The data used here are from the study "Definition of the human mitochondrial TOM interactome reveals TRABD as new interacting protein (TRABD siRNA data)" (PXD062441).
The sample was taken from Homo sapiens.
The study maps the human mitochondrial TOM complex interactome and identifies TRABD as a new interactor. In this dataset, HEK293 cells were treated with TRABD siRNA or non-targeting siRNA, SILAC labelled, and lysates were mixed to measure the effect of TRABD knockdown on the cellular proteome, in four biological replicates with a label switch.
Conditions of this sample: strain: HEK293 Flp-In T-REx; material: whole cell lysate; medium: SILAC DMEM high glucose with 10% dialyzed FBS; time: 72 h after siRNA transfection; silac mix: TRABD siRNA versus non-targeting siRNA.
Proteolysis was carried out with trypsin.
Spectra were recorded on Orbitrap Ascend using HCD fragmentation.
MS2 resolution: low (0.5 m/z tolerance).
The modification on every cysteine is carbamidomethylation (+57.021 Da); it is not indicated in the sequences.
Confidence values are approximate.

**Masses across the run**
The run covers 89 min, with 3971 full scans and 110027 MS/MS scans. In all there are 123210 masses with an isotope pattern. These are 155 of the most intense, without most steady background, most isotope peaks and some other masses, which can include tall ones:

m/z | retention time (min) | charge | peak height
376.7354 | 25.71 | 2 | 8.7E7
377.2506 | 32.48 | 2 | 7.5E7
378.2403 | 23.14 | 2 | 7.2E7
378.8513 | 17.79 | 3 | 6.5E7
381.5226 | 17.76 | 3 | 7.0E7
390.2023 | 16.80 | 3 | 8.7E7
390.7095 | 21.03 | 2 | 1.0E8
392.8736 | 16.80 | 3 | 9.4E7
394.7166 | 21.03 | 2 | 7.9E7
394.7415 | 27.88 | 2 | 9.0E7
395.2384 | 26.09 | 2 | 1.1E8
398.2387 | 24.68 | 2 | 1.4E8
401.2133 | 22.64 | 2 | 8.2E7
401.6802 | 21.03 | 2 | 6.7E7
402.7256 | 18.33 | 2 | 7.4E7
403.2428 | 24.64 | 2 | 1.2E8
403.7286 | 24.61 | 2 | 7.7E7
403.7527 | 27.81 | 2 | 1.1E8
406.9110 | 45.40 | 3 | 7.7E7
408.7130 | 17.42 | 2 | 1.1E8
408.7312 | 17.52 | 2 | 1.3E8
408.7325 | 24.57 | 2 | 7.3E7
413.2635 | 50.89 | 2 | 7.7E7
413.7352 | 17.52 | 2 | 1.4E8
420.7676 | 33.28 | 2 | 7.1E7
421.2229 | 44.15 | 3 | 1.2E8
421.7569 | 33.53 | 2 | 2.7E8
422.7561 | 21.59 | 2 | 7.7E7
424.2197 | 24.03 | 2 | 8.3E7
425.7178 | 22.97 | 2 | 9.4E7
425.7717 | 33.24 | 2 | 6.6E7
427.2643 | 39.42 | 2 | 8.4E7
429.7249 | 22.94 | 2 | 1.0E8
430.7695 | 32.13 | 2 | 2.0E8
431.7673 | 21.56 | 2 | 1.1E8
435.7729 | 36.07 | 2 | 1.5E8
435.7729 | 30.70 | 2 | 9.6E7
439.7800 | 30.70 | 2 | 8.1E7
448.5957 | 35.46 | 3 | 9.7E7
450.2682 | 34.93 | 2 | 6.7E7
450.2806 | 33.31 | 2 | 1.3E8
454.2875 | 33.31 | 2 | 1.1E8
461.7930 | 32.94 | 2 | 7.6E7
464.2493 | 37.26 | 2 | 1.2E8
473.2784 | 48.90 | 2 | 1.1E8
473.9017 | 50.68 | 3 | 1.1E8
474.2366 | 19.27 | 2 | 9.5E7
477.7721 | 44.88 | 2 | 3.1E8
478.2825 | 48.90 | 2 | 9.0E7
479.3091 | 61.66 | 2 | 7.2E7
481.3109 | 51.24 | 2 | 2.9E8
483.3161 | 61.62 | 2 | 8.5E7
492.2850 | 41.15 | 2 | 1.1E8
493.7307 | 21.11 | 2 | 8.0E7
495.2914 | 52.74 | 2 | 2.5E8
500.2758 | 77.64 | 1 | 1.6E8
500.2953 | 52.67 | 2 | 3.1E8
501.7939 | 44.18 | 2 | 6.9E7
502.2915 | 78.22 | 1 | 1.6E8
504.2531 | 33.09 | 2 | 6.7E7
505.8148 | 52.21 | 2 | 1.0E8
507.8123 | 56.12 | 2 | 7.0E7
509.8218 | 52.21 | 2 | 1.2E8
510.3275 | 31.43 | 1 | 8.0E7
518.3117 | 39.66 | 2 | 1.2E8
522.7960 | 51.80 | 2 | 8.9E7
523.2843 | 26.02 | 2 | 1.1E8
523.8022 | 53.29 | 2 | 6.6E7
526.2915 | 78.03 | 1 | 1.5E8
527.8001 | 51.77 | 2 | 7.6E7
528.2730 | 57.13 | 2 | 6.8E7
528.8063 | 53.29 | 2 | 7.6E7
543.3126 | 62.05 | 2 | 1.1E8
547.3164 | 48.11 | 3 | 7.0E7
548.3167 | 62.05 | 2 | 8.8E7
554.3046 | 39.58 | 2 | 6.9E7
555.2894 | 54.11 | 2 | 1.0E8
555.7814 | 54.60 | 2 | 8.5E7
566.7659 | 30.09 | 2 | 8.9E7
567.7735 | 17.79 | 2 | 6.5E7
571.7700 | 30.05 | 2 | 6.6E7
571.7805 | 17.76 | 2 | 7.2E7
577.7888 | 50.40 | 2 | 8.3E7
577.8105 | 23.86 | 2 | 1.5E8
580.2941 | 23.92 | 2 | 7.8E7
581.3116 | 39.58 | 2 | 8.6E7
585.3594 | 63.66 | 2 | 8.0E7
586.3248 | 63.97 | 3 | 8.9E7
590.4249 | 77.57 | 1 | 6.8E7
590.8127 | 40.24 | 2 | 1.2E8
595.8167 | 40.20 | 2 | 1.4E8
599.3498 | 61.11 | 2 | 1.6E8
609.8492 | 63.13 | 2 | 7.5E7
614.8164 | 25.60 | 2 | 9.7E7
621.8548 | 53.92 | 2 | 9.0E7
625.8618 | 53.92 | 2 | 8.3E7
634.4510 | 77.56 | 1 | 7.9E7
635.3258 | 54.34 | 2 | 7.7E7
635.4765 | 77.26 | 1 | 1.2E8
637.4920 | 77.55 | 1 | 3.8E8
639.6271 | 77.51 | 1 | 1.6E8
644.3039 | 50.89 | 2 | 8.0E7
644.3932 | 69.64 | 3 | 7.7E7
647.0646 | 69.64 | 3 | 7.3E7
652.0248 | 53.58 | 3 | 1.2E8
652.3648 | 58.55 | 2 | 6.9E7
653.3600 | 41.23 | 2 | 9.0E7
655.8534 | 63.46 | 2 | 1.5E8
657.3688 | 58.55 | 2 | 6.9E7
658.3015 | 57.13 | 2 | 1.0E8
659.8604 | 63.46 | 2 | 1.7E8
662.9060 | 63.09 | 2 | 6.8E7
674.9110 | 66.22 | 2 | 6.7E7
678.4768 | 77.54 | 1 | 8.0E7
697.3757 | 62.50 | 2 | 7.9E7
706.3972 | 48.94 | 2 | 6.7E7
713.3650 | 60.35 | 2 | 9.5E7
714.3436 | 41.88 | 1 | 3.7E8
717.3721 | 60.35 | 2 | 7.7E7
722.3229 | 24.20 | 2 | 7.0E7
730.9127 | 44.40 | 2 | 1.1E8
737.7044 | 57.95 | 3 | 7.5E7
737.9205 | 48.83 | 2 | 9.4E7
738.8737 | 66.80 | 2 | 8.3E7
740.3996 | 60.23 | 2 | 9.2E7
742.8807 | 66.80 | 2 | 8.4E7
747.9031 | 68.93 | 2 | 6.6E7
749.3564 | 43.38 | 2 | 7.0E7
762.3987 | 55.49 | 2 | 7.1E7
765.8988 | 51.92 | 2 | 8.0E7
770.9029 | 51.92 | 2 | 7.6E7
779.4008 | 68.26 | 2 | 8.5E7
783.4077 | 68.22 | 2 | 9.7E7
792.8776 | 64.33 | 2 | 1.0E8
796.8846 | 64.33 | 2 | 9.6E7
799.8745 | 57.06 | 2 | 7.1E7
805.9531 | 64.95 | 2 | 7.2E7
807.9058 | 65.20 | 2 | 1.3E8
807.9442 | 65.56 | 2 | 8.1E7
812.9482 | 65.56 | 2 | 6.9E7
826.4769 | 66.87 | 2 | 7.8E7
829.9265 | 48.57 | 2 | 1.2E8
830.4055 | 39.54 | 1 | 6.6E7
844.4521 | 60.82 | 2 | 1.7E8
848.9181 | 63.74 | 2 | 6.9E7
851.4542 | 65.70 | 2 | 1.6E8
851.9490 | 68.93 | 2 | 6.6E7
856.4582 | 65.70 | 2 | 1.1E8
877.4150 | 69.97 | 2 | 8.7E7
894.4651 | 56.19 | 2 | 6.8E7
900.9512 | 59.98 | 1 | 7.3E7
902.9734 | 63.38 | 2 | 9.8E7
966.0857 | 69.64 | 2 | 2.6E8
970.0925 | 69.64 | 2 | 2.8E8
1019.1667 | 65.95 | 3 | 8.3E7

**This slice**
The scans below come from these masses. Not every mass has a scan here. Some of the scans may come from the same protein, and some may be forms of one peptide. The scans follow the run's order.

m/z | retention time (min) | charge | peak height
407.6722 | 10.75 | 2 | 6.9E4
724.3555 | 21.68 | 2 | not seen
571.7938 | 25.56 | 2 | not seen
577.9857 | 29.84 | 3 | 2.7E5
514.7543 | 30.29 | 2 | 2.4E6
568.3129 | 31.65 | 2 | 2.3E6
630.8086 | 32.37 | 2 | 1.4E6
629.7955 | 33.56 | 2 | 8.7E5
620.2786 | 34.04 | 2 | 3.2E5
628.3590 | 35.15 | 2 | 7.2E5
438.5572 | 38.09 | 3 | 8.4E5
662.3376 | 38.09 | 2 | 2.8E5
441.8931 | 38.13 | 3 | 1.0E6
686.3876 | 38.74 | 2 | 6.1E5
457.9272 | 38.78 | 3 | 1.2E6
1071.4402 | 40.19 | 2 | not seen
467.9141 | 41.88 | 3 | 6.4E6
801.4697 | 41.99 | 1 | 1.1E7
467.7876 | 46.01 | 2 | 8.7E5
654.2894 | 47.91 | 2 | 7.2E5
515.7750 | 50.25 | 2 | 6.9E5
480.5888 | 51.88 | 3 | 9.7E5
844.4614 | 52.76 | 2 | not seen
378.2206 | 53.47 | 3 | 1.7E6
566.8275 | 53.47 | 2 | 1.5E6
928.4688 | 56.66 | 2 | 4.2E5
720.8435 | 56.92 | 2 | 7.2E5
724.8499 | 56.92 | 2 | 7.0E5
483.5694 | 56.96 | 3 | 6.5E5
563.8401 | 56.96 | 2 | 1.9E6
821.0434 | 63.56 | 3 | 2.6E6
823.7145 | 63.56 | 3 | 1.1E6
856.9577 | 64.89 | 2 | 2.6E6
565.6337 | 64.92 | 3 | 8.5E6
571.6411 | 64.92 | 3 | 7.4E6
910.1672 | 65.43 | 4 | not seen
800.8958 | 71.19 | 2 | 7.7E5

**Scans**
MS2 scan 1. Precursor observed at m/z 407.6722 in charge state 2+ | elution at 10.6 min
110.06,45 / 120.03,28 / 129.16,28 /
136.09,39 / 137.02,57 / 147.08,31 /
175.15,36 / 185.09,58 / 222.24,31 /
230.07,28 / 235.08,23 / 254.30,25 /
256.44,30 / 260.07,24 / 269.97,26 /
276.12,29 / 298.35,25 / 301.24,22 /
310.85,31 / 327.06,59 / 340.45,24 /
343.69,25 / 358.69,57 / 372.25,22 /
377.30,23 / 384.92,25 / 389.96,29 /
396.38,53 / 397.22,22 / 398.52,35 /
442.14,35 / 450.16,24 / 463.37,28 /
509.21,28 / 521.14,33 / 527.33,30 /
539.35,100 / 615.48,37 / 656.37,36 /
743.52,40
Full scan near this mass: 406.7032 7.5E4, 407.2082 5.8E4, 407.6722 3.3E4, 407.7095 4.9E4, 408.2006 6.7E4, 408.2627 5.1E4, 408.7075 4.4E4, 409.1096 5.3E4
Matched peaks: y5 (539.35) | y3 (327.06) | y1 (185.09) | y4 (442.14) | precursor-H2O^2 (398.52) | b2 (276.12)
Top hit: CDPDAAR(+10) (99%)
From: Inorganic pyrophosphatase (PPA1, Q15181)

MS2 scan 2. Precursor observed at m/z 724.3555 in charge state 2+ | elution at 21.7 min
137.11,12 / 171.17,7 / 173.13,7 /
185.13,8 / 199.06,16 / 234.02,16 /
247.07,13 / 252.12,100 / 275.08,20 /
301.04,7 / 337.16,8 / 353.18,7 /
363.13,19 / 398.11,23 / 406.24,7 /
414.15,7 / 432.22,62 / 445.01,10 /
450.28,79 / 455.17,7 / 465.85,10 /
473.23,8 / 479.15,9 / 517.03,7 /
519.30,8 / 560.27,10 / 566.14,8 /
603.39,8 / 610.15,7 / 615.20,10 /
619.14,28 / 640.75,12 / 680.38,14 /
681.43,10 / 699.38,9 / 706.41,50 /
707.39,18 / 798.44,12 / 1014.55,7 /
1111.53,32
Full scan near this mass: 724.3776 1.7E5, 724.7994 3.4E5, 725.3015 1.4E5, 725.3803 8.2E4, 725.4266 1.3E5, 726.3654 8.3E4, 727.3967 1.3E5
Matched peaks: y2 (252.12) | y10 (1111.53) | y7 (798.44) | y1-H2O (137.11) | y6 (699.38) | b3 (337.16) | a4 (406.24) | y8-H2O^2 (455.17) | y9 (1014.55)
Top hit: K(+8)AEPSEVDMNSPK(+8) (99%)
From: Nucleolar RNA helicase 2 (DDX21, Q9NR30)

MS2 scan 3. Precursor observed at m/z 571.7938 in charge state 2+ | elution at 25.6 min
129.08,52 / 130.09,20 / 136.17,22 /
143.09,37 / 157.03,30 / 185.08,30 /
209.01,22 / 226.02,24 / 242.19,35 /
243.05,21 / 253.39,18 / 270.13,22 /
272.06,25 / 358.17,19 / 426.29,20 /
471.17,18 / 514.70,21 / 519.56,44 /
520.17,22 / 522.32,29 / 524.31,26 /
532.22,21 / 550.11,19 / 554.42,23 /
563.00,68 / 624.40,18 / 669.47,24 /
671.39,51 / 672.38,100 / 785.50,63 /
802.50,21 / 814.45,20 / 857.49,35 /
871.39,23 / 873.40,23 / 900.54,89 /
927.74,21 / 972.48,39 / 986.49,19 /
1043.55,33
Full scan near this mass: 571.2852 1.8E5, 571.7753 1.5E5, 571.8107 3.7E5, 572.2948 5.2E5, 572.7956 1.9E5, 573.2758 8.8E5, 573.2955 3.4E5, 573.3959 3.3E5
Matched peaks: precursor-H2O^2 (563.00) | a2 (129.08) | y5 (671.39) | y7 (857.49) | y9 (1043.55) | y1 (185.08) | b2 (157.03) | y9^2 (522.32) | y4 (524.31) | y8 (986.49)
Top hit: VGESVFHTTR(+10) (99%)
From: NADH dehydrogenase [ubiquinone] 1 alpha subcomplex subunit 13 (NDUFA13, Q9P0J0)

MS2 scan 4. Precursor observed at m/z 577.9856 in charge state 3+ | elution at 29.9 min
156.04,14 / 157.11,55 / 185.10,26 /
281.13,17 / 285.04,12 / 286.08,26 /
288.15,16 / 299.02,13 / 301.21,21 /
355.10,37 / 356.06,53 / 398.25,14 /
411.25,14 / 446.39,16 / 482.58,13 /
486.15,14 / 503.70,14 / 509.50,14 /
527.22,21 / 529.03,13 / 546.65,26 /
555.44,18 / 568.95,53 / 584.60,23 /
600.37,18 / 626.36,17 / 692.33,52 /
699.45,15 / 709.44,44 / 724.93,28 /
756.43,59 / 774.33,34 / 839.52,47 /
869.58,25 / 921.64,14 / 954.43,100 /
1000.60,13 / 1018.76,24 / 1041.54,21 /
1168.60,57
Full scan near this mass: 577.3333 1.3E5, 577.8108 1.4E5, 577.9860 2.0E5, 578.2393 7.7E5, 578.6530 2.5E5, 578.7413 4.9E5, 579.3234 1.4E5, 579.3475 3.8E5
Matched peaks: y12 (1168.60) | a2 (157.11) | y16^2 (774.33) | y15^2 or b16^2 (724.93) | b2 (185.10) | y12^2 (584.60) | y5 (527.22) | y6 (626.36) | b11-H2O^2 (509.50) | y10 (1000.60)
Top hit: ALVSGK(+8)PAESSAVAATEK(+8) (65%)
From: NADH dehydrogenase [ubiquinone] 1 alpha subcomplex subunit 7 (NDUFA7, O95182), if the peptide is right

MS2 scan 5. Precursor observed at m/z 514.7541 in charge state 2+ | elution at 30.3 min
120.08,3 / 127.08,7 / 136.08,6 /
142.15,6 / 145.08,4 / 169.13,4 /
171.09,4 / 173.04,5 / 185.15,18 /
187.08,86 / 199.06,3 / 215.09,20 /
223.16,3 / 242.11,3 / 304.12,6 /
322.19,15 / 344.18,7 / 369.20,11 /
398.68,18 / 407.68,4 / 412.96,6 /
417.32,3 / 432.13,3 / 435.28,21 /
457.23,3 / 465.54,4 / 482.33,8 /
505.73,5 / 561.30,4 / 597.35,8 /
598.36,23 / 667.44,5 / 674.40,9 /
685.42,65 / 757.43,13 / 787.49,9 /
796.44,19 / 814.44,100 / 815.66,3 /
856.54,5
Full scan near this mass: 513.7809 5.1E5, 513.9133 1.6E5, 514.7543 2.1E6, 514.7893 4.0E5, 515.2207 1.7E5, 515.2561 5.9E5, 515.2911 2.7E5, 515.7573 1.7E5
Matched peaks: y6 (814.44) | a2 (187.08) | y5 (685.42) | y4 (598.36) | y3 (435.28) | b2 (215.09) | y6-H2O (796.44) | y1 (185.15) | y6-H2O^2 (398.68) | y2 (322.19) | b3 (344.18) | y2-H2O (304.12) | imm(Y) (136.08) | y5-H2O (667.44) | precursor-H2O^2 (505.73) | y6^2 (407.68) | y7^2 (457.23) | y3-H2O (417.32)
Top hit: DVESYIHR(+10) (99%)
From: Nucleolar RNA helicase 2 (DDX21, Q9NR30) (or a close relative)

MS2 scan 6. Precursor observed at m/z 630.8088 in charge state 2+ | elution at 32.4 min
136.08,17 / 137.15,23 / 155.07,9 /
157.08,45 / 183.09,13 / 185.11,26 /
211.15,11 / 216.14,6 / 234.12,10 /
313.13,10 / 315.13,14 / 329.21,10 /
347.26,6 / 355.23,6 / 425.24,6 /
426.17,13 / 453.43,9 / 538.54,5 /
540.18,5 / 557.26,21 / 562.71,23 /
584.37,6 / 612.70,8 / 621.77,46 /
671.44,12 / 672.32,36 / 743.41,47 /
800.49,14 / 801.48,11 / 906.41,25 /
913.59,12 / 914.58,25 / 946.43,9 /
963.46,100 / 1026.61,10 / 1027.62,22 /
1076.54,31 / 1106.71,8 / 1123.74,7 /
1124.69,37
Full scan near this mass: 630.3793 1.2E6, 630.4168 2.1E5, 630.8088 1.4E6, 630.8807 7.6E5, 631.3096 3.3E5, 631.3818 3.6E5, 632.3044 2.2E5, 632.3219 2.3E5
Matched peaks: y8 (963.46) | y6 (743.41) | precursor-H2O^2 (621.77) | a2 (157.08) | y5 (672.32) | y9 (1076.54) | b2 (185.11) | y7 (906.41) | y1-H2O (137.15) | y4 (557.26) | imm(Y) (136.08) | b8-H2O (800.49) | y2 (315.13) | y3-NH3 (426.17) | b9 or y8-NH3 (946.43) | y1 (155.07) | y3-H2O (425.24) | b4 (355.23) | y4-NH3 (540.18)
Top hit: ALLGYADNQCK(+8) (99%)
From: Glyoxalase domain-containing protein 4 (GLOD4, Q9HC38)

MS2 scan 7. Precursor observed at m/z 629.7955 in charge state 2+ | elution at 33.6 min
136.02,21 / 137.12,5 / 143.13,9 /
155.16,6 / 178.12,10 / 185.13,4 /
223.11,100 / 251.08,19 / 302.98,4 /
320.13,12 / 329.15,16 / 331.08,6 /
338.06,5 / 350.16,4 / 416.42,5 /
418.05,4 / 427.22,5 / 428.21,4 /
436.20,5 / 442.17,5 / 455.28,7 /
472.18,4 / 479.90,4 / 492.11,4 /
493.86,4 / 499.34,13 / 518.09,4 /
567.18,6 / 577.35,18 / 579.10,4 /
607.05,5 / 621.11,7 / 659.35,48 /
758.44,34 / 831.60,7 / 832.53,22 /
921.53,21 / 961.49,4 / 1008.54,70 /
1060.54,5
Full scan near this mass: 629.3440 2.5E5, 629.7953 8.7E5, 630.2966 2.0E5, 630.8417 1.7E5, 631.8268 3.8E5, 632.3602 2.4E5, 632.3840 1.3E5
Matched peaks: a2 (223.11) | y9 (1008.54) | y6 (659.35) | y7 (758.44) | imm(Y) (136.02) | y8 (921.53) | b2 (251.08) | y10-H2O^2 (577.35) | y3 (329.15) | y5 (499.34) | b3-H2O (320.13) | y1 (155.16) | y4 (442.17) | b3 (338.06)
Top hit: SYSYVCGISSK(+8) (99%)
From: GMP synthase [glutamine-hydrolyzing] (GMPS, P49915)

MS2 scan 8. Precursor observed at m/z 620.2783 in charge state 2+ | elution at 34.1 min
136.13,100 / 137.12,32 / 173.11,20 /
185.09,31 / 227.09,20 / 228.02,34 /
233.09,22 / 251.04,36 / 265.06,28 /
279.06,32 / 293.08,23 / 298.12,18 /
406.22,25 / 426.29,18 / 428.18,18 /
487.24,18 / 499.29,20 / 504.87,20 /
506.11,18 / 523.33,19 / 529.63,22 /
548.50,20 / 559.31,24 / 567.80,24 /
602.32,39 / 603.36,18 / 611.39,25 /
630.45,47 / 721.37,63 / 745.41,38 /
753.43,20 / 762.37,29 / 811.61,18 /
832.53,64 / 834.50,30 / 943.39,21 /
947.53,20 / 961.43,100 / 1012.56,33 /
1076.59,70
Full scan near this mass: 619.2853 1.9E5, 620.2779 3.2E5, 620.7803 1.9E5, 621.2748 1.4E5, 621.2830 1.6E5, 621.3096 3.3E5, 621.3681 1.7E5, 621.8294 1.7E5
Matched peaks: y8 (961.43) | y9 (1076.59) | y7 (832.53) | y5 (630.45) | y6 (745.41) | a2 (251.04) | b2 (279.06) | y1 (185.09) | precursor-H2O^2 (611.39) | y8-H2O (943.39) | y4-NH3 (499.29) | y3-NH3 (428.18) | y2 (298.12)
Top hit: YDESDNAFIR(+10) (99%)
From: Mitochondrial import inner membrane translocase subunit TIM44 (TIMM44, O43615)

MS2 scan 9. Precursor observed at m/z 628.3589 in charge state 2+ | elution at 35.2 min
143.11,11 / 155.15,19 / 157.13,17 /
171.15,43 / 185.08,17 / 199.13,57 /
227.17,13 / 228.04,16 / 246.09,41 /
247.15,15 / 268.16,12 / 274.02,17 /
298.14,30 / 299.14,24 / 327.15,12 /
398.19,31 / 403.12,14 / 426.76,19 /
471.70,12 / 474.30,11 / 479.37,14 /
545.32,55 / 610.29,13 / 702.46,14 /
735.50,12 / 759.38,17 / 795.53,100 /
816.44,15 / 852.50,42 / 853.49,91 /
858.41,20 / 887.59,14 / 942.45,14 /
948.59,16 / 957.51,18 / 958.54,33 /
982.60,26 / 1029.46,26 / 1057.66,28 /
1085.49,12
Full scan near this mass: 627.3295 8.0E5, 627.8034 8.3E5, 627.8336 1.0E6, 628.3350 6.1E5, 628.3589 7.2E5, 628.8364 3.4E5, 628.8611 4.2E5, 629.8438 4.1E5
Matched peaks: y7 (795.53) | b2 (199.13) | a2 (171.15) | y8 (958.54) | y7^2 (398.19) | b3 (298.14) | y9 (1057.66) | y1 (155.15) | b7 (759.38) | b8 (887.59) | y4-H2O (479.37) | y2 (268.16)
Top hit: VVVYPSNQTLK(+8) (99%)
From: Probable tRNA(His) guanylyltransferase (THG1L, Q9NWX6)

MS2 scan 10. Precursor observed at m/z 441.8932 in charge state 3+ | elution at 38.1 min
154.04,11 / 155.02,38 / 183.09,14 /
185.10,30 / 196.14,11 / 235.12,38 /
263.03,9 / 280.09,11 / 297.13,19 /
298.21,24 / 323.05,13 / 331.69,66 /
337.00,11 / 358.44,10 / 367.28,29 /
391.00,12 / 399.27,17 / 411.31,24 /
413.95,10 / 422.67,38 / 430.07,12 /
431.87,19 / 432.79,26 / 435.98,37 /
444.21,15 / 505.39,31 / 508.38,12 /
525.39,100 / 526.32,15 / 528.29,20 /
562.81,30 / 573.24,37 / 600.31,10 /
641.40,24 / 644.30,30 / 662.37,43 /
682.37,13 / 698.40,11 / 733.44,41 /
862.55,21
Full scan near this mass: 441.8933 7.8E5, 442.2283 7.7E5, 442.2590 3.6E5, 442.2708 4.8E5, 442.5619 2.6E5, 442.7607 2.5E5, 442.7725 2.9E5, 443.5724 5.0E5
Matched peaks: y4 (525.39) | y5^2 or b6^2 (331.69) | y5 (662.37) | y6 (733.44) | b5-H2O (573.24) | precursor-H2O^3 (435.98) | y8^2 (505.39) | y9^2 (562.81) | b6-H2O (644.30) | y1 (185.10) | y6^2 (367.28) | y2 (298.21) | y3 (411.31) | y7 (862.55) | b3-H2O (297.13) | y7^2 (431.87) | y10^3 (399.27) | y4 isotope (526.32) | b4-H2O (444.21) | b2-NH3 (183.09) | y4-NH3 (508.38)
Top hit: QADFEAHNILR(+10) (99%)
From: GMP synthase [glutamine-hydrolyzing] (GMPS, P49915)

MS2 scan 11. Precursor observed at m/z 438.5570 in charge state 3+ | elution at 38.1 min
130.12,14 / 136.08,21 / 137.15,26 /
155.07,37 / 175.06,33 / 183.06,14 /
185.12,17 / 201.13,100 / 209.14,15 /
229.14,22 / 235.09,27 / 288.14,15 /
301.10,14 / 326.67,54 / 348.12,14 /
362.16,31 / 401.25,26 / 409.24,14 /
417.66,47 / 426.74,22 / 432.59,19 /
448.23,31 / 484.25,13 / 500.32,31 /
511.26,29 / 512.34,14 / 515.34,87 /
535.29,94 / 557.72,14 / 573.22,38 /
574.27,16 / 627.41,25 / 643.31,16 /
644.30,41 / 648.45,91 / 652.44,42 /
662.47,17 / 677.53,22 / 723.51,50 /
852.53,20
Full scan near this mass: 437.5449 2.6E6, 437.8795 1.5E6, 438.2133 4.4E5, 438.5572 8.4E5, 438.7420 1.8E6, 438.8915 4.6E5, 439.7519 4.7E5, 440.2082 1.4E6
Against scan 10, this peptide measures about 10.01 Da lighter. Moved by the same mass: that scan's y1 to 175.06, y2 to 288.14, y3 to 401.25, y4 to 515.34, y5 to 652.44.
Matched peaks: y3^2 (201.13) | y4 (515.34) | y5^2 (326.67) | y6 (723.51) | y5 (652.44) | b6-H2O (644.30) | y1 (175.06) | y6^2 (362.16) | b8-H2O^2 (448.23) | y8^2 (500.32) | y3 (401.25) | y7^2 (426.74) | y7 (852.53) | precursor-H2O^3 (432.59) | y2 (288.14) | b2-NH3 (183.06) | y9^2 (557.72)
Top hit: QADFEAHNILR (99%)
From: GMP synthase [glutamine-hydrolyzing] (GMPS, P49915)

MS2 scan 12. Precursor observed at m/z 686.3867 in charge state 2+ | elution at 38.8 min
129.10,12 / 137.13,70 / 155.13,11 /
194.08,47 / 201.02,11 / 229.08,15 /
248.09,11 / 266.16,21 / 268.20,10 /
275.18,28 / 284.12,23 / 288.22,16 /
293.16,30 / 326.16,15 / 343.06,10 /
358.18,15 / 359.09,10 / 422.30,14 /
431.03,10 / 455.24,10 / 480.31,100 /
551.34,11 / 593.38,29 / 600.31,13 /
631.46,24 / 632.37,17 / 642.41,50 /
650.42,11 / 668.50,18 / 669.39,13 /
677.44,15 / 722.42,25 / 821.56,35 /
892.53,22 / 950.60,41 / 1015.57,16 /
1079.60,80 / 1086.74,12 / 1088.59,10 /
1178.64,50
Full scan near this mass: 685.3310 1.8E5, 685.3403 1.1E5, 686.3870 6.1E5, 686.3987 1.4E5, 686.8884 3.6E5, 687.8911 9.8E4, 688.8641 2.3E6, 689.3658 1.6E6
Matched peaks: y4 (480.31) | y9 (1079.60) | y1-H2O (137.13) | y10 (1178.64) | b2 (194.08) | y8 (950.60) | y7 (821.56) | b3 (293.16) | y5 (593.38) | b3-H2O (275.18) | y6 (722.42) | y2 (284.12) | b8 (892.53) | y2-H2O (266.16) | precursor-H2O^2 (677.44) | b4 (422.30) | y1 (155.13) | b6 (650.42) | b5 (551.34) | b10 (1088.59)
Top hit: GK(+8)VEEVELPVEK(+8) (99%)
From: Protein arginine N-methyltransferase 1 (PRMT1, Q99873) (or a close relative)

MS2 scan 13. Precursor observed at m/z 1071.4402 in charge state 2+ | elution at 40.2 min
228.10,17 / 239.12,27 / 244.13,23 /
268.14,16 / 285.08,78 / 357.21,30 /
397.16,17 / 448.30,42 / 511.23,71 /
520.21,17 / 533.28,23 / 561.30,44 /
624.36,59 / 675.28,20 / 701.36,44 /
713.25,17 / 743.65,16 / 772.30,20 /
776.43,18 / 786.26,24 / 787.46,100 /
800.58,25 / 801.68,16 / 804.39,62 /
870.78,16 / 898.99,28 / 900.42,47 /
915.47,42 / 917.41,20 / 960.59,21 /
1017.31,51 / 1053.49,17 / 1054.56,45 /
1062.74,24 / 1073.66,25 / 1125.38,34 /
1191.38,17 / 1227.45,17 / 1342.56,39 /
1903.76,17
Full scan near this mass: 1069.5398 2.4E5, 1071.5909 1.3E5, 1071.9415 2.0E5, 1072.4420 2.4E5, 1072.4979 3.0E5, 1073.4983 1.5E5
Matched peaks: b9 (1017.31) | y6 (701.36) | y8 (915.47) | b12 (1342.56) | b2 (239.12) | y7 (800.58) | precursor-H2O^2 (1062.74) | b11 (1227.45) | y17 (1903.76) | a3 (268.14) | y7 isotope (801.68)
Top hit: HTGCCGDNDPIDVCEIGSK(+8) (90%)
From: Inorganic pyrophosphatase (PPA1, Q15181)

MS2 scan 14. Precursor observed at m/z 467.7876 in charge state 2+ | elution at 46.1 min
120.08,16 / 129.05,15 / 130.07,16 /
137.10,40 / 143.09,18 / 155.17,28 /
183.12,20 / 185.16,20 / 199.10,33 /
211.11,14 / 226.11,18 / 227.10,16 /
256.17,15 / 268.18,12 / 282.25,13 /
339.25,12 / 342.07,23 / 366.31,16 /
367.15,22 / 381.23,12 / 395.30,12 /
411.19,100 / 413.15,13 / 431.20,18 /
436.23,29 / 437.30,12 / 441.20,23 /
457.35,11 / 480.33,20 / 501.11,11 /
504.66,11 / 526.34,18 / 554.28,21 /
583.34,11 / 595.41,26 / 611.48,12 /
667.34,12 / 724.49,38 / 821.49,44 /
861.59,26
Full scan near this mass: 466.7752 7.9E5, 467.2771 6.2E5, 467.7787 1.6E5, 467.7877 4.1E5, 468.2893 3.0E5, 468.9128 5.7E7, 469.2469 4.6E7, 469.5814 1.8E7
Matched peaks: y7^2 (411.19) | y7 (821.49) | y1-H2O (137.10) | y6 (724.49) | y1 (155.17) | y5 (595.41) | b5 (554.28) | a2 (183.12) | y4 (480.33) | a5 (526.34) | b2 (211.11) | y3 (381.23) | b6 (667.34) | y2 (268.18)
Top hit: LPEDVLLK(+8) (99%)
From: Geranylgeranyl transferase type-2 subunit alpha (RABGGTA, Q92696)

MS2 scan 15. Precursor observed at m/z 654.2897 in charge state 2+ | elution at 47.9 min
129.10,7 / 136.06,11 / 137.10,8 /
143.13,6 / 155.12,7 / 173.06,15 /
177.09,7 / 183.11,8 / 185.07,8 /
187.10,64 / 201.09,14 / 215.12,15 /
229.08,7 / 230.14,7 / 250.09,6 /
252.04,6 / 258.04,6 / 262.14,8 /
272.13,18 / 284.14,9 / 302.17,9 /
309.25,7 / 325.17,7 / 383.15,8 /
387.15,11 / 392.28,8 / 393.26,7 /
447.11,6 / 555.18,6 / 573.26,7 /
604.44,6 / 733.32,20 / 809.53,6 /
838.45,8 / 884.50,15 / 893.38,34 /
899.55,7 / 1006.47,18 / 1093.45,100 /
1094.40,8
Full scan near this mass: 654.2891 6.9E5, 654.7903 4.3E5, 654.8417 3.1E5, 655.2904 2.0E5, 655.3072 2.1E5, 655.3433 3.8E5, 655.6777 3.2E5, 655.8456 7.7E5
Matched peaks: y8 (1093.45) | a2 (187.10) | y6 (893.38) | y5 (733.32) | y2 (272.13) | y7 (1006.47) | b2 (215.12) | y3 (387.15) | b3 (302.17) | b3-H2O (284.14) | y1 (185.07) | y8 isotope (1094.40) | y4 (573.26) | y6^2 (447.11) | y4-H2O (555.18)
Top hit: TISLCCWDSR(+10) (99%)
From: Cleavage stimulation factor subunit 1 (CSTF1, Q05048)

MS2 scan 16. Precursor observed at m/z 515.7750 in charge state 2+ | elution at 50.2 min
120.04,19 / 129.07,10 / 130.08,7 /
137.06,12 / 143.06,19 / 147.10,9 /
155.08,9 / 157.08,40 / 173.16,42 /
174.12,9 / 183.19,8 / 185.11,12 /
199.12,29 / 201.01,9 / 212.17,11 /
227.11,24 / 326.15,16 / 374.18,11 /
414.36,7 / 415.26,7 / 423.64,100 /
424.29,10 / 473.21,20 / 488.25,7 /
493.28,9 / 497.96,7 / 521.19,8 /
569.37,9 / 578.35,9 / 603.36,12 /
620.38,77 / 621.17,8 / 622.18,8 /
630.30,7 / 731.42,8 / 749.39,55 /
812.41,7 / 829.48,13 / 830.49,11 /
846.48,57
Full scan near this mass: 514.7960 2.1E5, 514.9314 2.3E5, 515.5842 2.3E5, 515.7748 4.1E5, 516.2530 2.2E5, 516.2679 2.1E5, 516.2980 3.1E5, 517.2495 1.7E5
Matched peaks: y7^2 (423.64) | y5 (620.38) | y7 (846.48) | y6 (749.39) | a2 (157.08) | y4 (473.21) | imm(F) (120.04) | y3 (326.15) | y7-NH3 (829.48) | y1-H2O (137.06) | b2 (185.11) | y5-NH3 (603.36) | y2 (212.17) | y1 (155.08) | y6-H2O (731.42)
Top hit: ALPEFFNGK(+8) (99%)
From: SWI/SNF complex subunit SMARCC2 (SMARCC2, Q8TAQ2) (or a close relative)

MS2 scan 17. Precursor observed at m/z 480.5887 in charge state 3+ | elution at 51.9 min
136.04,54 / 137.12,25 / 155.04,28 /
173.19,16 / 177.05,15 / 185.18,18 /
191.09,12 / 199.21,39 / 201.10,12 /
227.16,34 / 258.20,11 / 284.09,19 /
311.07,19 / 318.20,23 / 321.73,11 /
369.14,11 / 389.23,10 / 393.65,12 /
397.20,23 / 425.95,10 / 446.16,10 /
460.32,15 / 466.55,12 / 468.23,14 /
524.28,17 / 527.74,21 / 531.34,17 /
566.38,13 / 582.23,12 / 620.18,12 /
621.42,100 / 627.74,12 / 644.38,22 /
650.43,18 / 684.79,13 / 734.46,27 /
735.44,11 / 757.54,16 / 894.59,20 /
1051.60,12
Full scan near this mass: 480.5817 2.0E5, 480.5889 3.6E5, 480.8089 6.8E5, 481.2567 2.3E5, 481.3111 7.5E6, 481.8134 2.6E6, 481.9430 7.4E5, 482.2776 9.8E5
Matched peaks: imm(Y) (136.04) | y1 (155.04) | y2 (318.20) | y6 (644.38) | y9^2 (527.74) | y8 (894.59) | y5 (531.34) | y7 (757.54) | y4 (460.32) | y13^2 (684.79) | y11^2 (627.74) | b11 (1051.60) | y3 (389.23)
Top hit: AGGSLCHILAAAYK(+8) (99%)
From: SWI/SNF complex subunit SMARCC2 (SMARCC2, Q8TAQ2)

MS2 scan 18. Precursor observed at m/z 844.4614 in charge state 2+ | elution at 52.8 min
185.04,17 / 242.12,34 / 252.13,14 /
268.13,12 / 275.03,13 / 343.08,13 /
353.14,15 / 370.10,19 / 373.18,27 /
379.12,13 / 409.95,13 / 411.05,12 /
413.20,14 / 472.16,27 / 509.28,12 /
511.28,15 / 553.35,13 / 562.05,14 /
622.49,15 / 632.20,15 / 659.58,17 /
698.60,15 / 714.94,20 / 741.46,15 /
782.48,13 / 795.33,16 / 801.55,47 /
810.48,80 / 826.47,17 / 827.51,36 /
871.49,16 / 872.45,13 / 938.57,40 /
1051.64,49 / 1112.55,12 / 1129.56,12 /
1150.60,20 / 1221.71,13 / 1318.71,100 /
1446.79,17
Matched peaks: y12 (1318.71) | y7 (810.48) | y9 (1051.64) | y8 (938.57) | b2 (242.12) | y13-H2O^2 (714.94) | y10 (1150.60) | b3 (370.10) | y1 (185.04) | y13 (1446.79) | b3-NH3 (353.14) | y4-H2O (511.28) | y11 (1221.71)
Top hit: LQQPAVLQPLASCPR(+10) (99%)
From: Geranylgeranyl transferase type-2 subunit alpha (RABGGTA, Q92696)

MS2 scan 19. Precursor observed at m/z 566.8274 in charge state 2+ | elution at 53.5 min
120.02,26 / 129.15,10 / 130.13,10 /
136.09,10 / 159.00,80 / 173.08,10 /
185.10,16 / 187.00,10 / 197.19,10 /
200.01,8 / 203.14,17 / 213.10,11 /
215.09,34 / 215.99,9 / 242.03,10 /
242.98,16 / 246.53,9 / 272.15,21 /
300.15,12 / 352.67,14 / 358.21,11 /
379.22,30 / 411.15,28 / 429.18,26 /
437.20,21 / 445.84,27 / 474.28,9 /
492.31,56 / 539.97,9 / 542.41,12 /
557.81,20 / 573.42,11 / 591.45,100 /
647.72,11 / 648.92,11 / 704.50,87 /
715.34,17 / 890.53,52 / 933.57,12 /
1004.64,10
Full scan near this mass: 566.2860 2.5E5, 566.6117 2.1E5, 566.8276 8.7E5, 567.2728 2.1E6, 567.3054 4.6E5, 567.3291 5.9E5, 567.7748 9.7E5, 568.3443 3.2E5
Matched peaks: y5 (591.45) | y6 (704.50) | imm(W) (159.00) | y4 (492.31) | y7 (890.53) | a2 (215.09) | y3 (379.22) | b3-H2O (411.15) | y7^2 (445.84) | b3 (429.18) | precursor-H2O^2 (557.81) | y1 (185.10) | y6^2 (352.67) | b4 (542.41) | y2 (242.03)
Top hit: ELWLVIHGR(+10) (99%)
From: Cytochrome b5 type B (CYB5B, O43169)

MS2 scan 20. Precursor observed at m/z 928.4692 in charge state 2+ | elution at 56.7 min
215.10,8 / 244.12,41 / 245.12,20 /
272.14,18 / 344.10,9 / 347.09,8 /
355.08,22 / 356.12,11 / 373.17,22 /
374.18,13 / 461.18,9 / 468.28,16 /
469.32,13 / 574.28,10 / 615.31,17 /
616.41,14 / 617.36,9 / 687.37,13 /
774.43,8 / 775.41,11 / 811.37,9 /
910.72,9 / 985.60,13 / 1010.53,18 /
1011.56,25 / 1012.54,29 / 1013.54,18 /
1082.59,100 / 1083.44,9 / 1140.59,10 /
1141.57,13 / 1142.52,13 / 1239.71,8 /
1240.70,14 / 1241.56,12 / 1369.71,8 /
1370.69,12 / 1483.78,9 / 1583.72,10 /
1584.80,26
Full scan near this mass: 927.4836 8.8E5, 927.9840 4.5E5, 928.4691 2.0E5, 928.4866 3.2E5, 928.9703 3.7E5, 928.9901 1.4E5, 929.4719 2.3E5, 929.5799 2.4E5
Matched peaks: y9 (1082.59) | y8 (985.60) | y6 (775.41) | y9 isotope (1083.44) | b7 (774.43)
Top hit: TVCGENLPPLTYDQLK(+8) (60%)
From: Lanosterol 14-alpha demethylase (CYP51A1, Q16850), if the peptide is right

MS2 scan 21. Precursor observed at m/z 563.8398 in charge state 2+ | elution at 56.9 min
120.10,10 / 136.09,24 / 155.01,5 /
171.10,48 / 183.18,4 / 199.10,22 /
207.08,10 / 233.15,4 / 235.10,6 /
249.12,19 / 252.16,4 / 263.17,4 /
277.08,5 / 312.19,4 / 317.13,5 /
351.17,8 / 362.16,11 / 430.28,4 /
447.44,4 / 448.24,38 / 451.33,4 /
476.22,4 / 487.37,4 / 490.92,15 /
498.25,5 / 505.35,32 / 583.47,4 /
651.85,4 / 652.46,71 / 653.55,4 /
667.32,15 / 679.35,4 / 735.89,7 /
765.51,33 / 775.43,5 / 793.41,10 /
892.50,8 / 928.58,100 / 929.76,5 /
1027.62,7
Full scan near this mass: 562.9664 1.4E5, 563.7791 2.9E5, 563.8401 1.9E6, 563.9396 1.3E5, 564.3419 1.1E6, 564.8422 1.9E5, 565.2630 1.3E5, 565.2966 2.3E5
Matched peaks: y8 (928.58) | y6 (652.46) | a2 (171.10) | y4 (448.24) | y7 (765.51) | y5 (505.35) | imm(Y) (136.09) | b2 (199.10) | b3 (362.16) | imm(F) (120.10) | y3 (351.17) | y9 (1027.62) | y8 isotope (929.76) | y1 (155.01) | y4-H2O (430.28) | y5-H2O (487.37) | y6 isotope (653.55) | b6 (679.35) | a4 (447.44)
Top hit: VVYIFGPPVK(+8) (99%)
From: GMP synthase [glutamine-hydrolyzing] (GMPS, P49915)

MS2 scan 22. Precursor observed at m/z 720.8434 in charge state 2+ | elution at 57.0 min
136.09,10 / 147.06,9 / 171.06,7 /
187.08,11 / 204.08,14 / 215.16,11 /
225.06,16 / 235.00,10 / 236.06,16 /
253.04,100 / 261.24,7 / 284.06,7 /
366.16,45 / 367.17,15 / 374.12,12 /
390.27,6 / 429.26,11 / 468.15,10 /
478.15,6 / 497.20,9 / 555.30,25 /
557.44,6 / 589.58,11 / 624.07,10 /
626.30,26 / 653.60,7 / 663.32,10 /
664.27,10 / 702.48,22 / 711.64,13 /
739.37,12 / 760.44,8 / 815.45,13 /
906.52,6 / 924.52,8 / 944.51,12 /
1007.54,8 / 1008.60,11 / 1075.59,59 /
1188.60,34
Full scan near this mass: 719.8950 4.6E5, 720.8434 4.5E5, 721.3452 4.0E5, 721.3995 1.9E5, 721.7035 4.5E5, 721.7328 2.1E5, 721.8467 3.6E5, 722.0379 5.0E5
Matched peaks: b2 (253.04) | y9 (1075.59) | b3 (366.16) | y10 (1188.60) | b5 (626.30) | y5 (555.30) | y6 (702.48) | b2-NH3 (236.06) | a2 (225.06) | y3 (367.17) | y2 (204.08) | y7 (815.45) | b6 (739.37) | y8 (944.51) | y2-NH3 (187.08) | b2-H2O (235.00) | imm(Y) (136.09) | y4 (468.15) | y11^2 (663.32) | y1 (147.06) | b4 (497.20) | b8-H2O^2 (478.15)
Top hit: DHIMEIFSTYGK (99%)
From: RNA-binding protein with serine-rich domain 1 (RNPS1, Q15287)

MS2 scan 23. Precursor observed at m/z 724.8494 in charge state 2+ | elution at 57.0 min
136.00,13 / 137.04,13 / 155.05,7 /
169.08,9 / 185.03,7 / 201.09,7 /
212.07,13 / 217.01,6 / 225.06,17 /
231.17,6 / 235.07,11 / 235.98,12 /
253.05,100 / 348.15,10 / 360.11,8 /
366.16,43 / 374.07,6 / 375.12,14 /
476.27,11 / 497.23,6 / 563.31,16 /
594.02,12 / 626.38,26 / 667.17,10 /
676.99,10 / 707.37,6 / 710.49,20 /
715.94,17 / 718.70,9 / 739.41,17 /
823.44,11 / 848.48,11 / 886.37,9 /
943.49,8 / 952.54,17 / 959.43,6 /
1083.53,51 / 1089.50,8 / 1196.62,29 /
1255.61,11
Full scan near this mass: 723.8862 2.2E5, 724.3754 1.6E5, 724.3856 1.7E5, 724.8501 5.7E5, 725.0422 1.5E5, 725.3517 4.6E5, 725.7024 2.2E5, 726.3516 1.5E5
Against scan 22, this peptide measures about 8.01 Da heavier. Recurring here: that scan's b2, b3, b4, b5 and b6. Shifted by that mass: scan 22's y1 to 155.05, y2 to 212.07, y3 to 375.12, y4 to 476.27, y5 to 563.31.
Matched peaks: b2 (253.05) | y9 (1083.53) | b3 (366.16) | y10 (1196.62) | b5 (626.38) | y6 (710.49) | a2 (225.06) | precursor-H2O^2 (715.94) | y8 (952.54) | b6 (739.41) | y5 (563.31) | y3 (375.12) | imm(Y) (136.00) | y2 (212.07) | y7 (823.44) | b2-H2O (235.07) | y4 (476.27) | b3-H2O (348.15) | b7 (886.37) | y1 (155.05) | b4 (497.23)
Top hit: DHIMEIFSTYGK(+8) (99%)
From: RNA-binding protein with serine-rich domain 1 (RNPS1, Q15287)

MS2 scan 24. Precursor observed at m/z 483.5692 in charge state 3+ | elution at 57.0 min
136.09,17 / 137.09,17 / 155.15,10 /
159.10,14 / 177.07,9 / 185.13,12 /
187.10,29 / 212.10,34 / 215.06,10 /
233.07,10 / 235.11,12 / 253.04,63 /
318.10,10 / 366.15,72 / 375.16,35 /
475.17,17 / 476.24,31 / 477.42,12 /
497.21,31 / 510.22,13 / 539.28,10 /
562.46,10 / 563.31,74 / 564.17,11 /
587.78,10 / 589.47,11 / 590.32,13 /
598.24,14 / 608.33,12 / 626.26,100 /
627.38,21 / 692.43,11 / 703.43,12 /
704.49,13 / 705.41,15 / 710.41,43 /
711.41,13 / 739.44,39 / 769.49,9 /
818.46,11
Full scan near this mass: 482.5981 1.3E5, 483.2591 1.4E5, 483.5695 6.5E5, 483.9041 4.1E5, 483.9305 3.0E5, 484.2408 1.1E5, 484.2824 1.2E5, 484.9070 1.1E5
The same neutral mass as scan 23, in a different charge state and at about the same time. The peaks in common include scan 23's b5, b6, y1, y2, y3, y4, y5 and y6.
Matched peaks: b5 (626.26) | y5 (563.31) | b3 (366.15) | b2 (253.04) | y6 (710.41) | b6 (739.44) | y3 (375.16) | y2 (212.10) | y4 (476.24) | b4 (497.21) | b5 isotope (627.38) | imm(Y) (136.09) | a5 (598.24) | y6 isotope (711.41) | b2-H2O (235.11) | b5-H2O (608.33) | y4 isotope (477.42) | y5 isotope (564.17) | y1 (155.15)
Top hit: DHIMEIFSTYGK(+8) (99%)
From: RNA-binding protein with serine-rich domain 1 (RNPS1, Q15287)

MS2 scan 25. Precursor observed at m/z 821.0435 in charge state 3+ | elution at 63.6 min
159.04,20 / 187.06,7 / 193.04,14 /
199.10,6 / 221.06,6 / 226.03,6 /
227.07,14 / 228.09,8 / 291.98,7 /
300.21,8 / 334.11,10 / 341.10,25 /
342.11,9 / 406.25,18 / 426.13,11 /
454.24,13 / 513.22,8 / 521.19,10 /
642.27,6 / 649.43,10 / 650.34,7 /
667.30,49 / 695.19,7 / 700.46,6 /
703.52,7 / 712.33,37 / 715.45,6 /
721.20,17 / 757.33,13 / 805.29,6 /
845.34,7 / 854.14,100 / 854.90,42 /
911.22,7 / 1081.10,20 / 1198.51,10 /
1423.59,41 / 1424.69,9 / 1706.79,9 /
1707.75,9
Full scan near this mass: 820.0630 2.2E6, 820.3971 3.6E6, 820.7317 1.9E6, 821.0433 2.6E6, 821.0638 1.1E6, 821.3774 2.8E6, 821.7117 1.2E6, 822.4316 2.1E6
Matched peaks: y6 (667.30) | y12 (1423.59) | y12^2 (712.33) | imm(W) (159.04) | a2 (193.04) | y10 (1198.51) | b3 (334.11) | y12 isotope (1424.69) | y4 (513.22) | y8 (911.22) | y12-H2O^2 (703.52) | b2 (221.06)
Top hit: GYIWNYGAIPQTWEDPGHNDK (90%)
From: Inorganic pyrophosphatase (PPA1, Q15181)

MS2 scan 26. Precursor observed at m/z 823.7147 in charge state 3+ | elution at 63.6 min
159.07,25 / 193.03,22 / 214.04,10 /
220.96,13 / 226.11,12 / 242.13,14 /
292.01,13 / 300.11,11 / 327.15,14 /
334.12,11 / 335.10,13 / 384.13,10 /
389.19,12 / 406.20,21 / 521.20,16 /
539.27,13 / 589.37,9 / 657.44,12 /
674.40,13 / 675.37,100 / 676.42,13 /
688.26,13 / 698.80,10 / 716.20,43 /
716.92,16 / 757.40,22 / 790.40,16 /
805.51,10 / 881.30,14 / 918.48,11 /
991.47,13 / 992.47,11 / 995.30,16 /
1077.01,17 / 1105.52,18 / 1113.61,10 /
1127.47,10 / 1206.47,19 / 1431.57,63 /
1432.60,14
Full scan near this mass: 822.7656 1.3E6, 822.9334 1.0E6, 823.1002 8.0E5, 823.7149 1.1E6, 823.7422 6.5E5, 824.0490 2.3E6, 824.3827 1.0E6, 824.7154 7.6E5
Against scan 25, this peptide measures about 8.01 Da heavier. Recurring here: scan 25's b2 and b3. Shifted by that mass, divided by the ion's charge: scan 25's y4 to 521.20, y6 to 675.37, y12 to 1431.57, y12^2 to 716.20.
Matched peaks: y6 (675.37) | y12 (1431.57) | y12^2 (716.20) | imm(W) (159.07) | a2 (193.03) | y10 or y20^2 (1206.47) | y9 (1105.52) | y4 (521.20) | y7 (790.40) | y12 isotope (1432.60) | y14^3 (539.27) | y6 isotope (676.42) | b2 (220.96) | y16^2 (918.48) | b3 (334.12) | y3 (384.13)
Top hit: GYIWNYGAIPQTWEDPGHNDK(+8) (99%)
From: Inorganic pyrophosphatase (PPA1, Q15181)

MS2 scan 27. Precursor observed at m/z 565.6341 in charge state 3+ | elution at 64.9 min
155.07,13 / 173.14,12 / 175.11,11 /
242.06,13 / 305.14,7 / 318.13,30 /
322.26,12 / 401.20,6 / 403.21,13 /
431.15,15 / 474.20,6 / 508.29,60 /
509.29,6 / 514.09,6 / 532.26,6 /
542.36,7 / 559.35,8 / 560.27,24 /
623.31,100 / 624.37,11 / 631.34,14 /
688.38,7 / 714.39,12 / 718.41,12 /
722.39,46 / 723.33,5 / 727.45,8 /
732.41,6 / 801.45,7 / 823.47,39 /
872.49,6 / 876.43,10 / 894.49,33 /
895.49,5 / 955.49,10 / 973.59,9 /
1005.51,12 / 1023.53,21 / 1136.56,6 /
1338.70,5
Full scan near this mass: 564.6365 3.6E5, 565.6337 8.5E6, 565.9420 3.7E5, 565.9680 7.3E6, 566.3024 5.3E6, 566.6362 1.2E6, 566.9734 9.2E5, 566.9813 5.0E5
Matched peaks: y4 (623.31) | y3 (508.29) | y5 (722.39) | y6 (823.47) | y7 (894.49) | y8 (1023.53) | y2 (322.26) | y8-H2O (1005.51) | y12-H2O^2 (718.41) | y4 isotope (624.37) | y1 (175.11) | b9-H2O (955.49) | y7-H2O (876.43) | b9 (973.59) | b5 (559.35) | y12^2 (727.45) | b5-NH3 (542.36) | b7 (801.45) | y2-NH3 (305.14) | b7^2 (401.20) | b8 (872.49) | y9 (1136.56) | y3 isotope (509.29) | y5 isotope (723.33) | y11-H2O (1338.70) | y7 isotope (895.49)
Top hit: LKPGYLEATVDWFR (99%)
From: Inorganic pyrophosphatase (PPA1, Q15181)

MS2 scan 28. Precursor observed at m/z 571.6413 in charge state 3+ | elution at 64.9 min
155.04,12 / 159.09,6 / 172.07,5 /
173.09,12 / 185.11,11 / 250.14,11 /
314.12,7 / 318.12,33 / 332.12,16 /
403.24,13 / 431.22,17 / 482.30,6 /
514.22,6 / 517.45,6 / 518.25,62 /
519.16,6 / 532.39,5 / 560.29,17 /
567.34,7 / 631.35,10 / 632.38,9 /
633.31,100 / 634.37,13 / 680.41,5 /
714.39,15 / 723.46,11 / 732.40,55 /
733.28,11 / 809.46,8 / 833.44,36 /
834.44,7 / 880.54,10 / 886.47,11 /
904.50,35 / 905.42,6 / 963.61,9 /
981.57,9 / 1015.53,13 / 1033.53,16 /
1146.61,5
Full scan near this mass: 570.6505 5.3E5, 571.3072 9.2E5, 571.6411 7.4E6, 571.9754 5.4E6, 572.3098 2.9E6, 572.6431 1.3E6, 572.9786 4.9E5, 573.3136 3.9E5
Matched peaks: y4 (633.31) | y3 (518.25) | y5 (732.40) | y6 (833.44) | y7 (904.50) | y2 (332.12) | y8 (1033.53) | y5-H2O (714.39) | y8-H2O (1015.53) | y4 isotope (634.37) | y1 (185.11) | b2 (250.14) | y7-H2O (886.47) | y5 isotope (733.28) | y12-H2O^2 (723.46) | b8 (880.54) | b9-H2O (963.61) | b9 (981.57) | b7 (809.46) | y2-H2O (314.12) | y6 isotope (834.44) | b5 (567.34) | imm(W) (159.09) | y7 isotope (905.42) | y8^2 (517.45) | b9-H2O^2 (482.30) | y3 isotope (519.16) | y9 (1146.61) | b6 (680.41)
Top hit: LK(+8)PGYLEATVDWFR(+10) (99%)
From: Inorganic pyrophosphatase (PPA1, Q15181)

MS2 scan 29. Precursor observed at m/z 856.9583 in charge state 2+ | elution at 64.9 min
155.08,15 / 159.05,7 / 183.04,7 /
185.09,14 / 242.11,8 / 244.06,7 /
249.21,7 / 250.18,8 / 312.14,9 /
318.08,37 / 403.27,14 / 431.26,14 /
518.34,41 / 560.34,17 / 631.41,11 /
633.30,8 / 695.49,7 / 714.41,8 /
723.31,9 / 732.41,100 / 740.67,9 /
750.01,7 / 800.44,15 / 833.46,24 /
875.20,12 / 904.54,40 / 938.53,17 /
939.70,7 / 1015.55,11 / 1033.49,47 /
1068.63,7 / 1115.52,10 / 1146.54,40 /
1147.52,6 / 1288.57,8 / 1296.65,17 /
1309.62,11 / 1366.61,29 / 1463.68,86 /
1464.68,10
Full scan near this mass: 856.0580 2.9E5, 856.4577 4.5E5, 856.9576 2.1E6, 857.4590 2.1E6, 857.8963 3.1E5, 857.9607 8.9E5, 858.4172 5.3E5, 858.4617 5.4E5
Same neutral mass as scan 28, in a different charge state and at about the same time. Recurring here: that scan's y1, y3, y4, y5, y6, y7, y8 and y9.
Matched peaks: y5 (732.41) | y12 (1463.68) | y8 (1033.49) | y3 (518.34) | y9 (1146.54) | y7 (904.54) | y11 (1366.61) | y6 (833.46) | y13^2 (800.44) | y1 (185.09) | y10 (1309.62) | y8-H2O (1015.55) | y12 isotope (1464.68) | y12-H2O^2 (723.31) | y5-H2O (714.41) | b2 (250.18) | y4 (633.30) | imm(W) (159.05) | y9 isotope (1147.52)
Top hit: LK(+8)PGYLEATVDWFR(+10) (99%)
From: Inorganic pyrophosphatase (PPA1, Q15181)

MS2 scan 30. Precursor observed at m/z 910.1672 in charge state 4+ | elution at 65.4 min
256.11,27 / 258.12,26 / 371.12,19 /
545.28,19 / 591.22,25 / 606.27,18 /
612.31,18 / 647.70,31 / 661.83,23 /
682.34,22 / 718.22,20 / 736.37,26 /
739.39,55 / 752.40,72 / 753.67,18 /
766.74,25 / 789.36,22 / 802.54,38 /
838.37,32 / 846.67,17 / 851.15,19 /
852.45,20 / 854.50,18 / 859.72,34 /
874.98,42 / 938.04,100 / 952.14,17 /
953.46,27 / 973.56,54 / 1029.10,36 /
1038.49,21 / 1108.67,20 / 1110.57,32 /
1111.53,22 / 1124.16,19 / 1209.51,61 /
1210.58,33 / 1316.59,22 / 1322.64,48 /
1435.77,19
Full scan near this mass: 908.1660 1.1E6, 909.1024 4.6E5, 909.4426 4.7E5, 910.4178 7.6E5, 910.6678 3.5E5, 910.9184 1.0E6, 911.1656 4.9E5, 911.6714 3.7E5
Matched peaks: y18^2 (938.04) | b11 (1209.51) | y7 (739.39) | y19^2 (973.56) | b12 (1322.64) | y15^2 (802.54) | b11 isotope (1210.58) | y8 (838.37) | b10 (1110.57) | y9 (953.46) | y2 (256.11) | y14^2 or y22-H2O^3 (766.74) | b12^2 (661.83) | y6 (682.34) | b10 isotope (1111.53) | y12 (1316.59) | b8 (852.45) | y3 (371.12) | y5 (545.28) | b13 (1435.77)
Top hit: FLNEHPGGEEVLLEQAGVDASESFEDVGHSSDAR(+10) (99%)
From: Cytochrome b5 type B (CYB5B, O43169)

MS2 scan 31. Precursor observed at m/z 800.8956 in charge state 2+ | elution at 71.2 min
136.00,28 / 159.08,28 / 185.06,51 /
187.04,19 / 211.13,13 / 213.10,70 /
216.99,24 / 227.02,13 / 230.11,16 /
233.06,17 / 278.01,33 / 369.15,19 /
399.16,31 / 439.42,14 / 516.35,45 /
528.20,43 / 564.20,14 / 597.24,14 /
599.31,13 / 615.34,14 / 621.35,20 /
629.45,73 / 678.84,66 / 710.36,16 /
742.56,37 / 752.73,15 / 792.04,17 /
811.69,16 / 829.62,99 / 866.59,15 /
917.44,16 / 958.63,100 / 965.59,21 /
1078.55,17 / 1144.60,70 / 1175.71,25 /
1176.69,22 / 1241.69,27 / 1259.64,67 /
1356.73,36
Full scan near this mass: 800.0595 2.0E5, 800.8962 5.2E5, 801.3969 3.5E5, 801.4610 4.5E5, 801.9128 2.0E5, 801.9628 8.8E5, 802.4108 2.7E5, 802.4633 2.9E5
Matched peaks: y8 (958.63) | y7 (829.62) | y5 (629.45) | y9 (1144.60) | y10 (1259.64) | y11^2 (678.84) | y1 (185.06) | y4 (516.35) | y6 (742.56) | y11 (1356.73) | imm(W) (159.08) | y10-H2O (1241.69) | a2 (216.99) | y10-H2O^2 (621.35) | y3 (369.15) | precursor-H2O^2 (792.04) | a5 (615.34) | b2-H2O (227.02)
Top hit: DEPDWESLIFLAR(+10) (99%)
From: GMP synthase [glutamine-hydrolyzing] (GMPS, P49915)

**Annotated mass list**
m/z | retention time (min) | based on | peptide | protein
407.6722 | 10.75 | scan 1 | CDPDAAR(+10) | PPA1
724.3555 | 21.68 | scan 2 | K(+8)AEPSEVDMNSPK(+8) | DDX21
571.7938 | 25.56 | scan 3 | VGESVFHTTR(+10) | NDUFA13
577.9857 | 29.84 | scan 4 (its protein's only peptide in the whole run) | ALVSGK(+8)PAESSAVAATEK(+8) (uncertain) | NDUFA7, if the peptide is right (rests on one peptide)
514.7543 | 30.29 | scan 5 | DVESYIHR(+10) | DDX21 (or a close relative)
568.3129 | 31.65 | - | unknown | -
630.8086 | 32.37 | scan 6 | ALLGYADNQCK(+8) | GLOD4
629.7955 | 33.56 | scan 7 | SYSYVCGISSK(+8) | GMPS
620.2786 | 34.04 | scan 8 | YDESDNAFIR(+10) | TIMM44
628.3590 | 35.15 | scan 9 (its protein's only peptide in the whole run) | VVVYPSNQTLK(+8) | THG1L (rests on one peptide)
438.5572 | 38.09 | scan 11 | QADFEAHNILR | GMPS
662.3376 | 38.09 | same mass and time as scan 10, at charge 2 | QADFEAHNILR(+10) | GMPS
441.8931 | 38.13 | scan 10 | QADFEAHNILR(+10) | GMPS
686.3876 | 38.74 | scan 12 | GK(+8)VEEVELPVEK(+8) | PRMT1 (or a close relative)
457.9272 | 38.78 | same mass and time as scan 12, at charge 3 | GK(+8)VEEVELPVEK(+8) | PRMT1 (or a close relative)
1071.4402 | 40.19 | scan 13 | HTGCCGDNDPIDVCEIGSK(+8) | PPA1
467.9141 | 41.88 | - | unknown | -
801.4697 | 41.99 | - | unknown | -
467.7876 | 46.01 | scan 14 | LPEDVLLK(+8) | RABGGTA
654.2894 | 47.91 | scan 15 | TISLCCWDSR(+10) | CSTF1
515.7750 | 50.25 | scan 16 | ALPEFFNGK(+8) | SMARCC2 (or a close relative)
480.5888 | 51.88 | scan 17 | AGGSLCHILAAAYK(+8) | SMARCC2
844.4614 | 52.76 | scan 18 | LQQPAVLQPLASCPR(+10) | RABGGTA
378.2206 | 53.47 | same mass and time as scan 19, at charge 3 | ELWLVIHGR(+10) | CYB5B
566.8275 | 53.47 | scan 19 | ELWLVIHGR(+10) | CYB5B
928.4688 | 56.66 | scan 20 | TVCGENLPPLTYDQLK(+8) (uncertain) | CYP51A1, if the peptide is right
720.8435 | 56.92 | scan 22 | DHIMEIFSTYGK | RNPS1
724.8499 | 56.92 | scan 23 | DHIMEIFSTYGK(+8) | RNPS1
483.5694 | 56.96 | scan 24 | DHIMEIFSTYGK(+8) | RNPS1
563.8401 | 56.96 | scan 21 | VVYIFGPPVK(+8) | GMPS
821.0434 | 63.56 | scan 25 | GYIWNYGAIPQTWEDPGHNDK | PPA1
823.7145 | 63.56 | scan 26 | GYIWNYGAIPQTWEDPGHNDK(+8) | PPA1
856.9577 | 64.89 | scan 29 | LK(+8)PGYLEATVDWFR(+10) | PPA1
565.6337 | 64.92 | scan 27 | LKPGYLEATVDWFR | PPA1
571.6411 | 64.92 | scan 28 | LK(+8)PGYLEATVDWFR(+10) | PPA1
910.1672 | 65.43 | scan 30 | FLNEHPGGEEVLLEQAGVDASESFEDVGHSSDAR(+10) | CYB5B
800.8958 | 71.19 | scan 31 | DEPDWESLIFLAR(+10) | GMPS

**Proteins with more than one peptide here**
- Scans 1, 13, 25, 26, 27, 28 and 29: 4 peptides of Inorganic pyrophosphatase (PPA1, Q15181). These scans cover residues 89-128, 178-191 and 254-260 of its 289 residues.
- Scans 2 and 5: 2 peptides of Nucleolar RNA helicase 2 (DDX21, Q9NR30). These scans cover residues 61-73 and 517-524 of its 783 residues. 1 of the peptides could also come from a close relative.
- Scans 7, 10, 11, 21 and 31: 4 peptides of GMP synthase [glutamine-hydrolyzing] (GMPS, P49915). These scans cover residues 525-548, 560-569 and 590-600 of its 693 residues.
- Scans 14 and 18: 2 peptides of Geranylgeranyl transferase type-2 subunit alpha (RABGGTA, Q92696). These scans cover residues 203-210 and 520-534 of its 567 residues.
- Scans 16 and 17: 2 peptides of SWI/SNF complex subunit SMARCC2 (SMARCC2, Q8TAQ2). These scans cover residues 86-99 and 445-453 of its 1214 residues. 1 of the peptides could also come from a close relative.
- Scans 19 and 30: 2 peptides of Cytochrome b5 type B (CYB5B, O43169). These scans cover residues 40-48 and 55-88 of its 150 residues.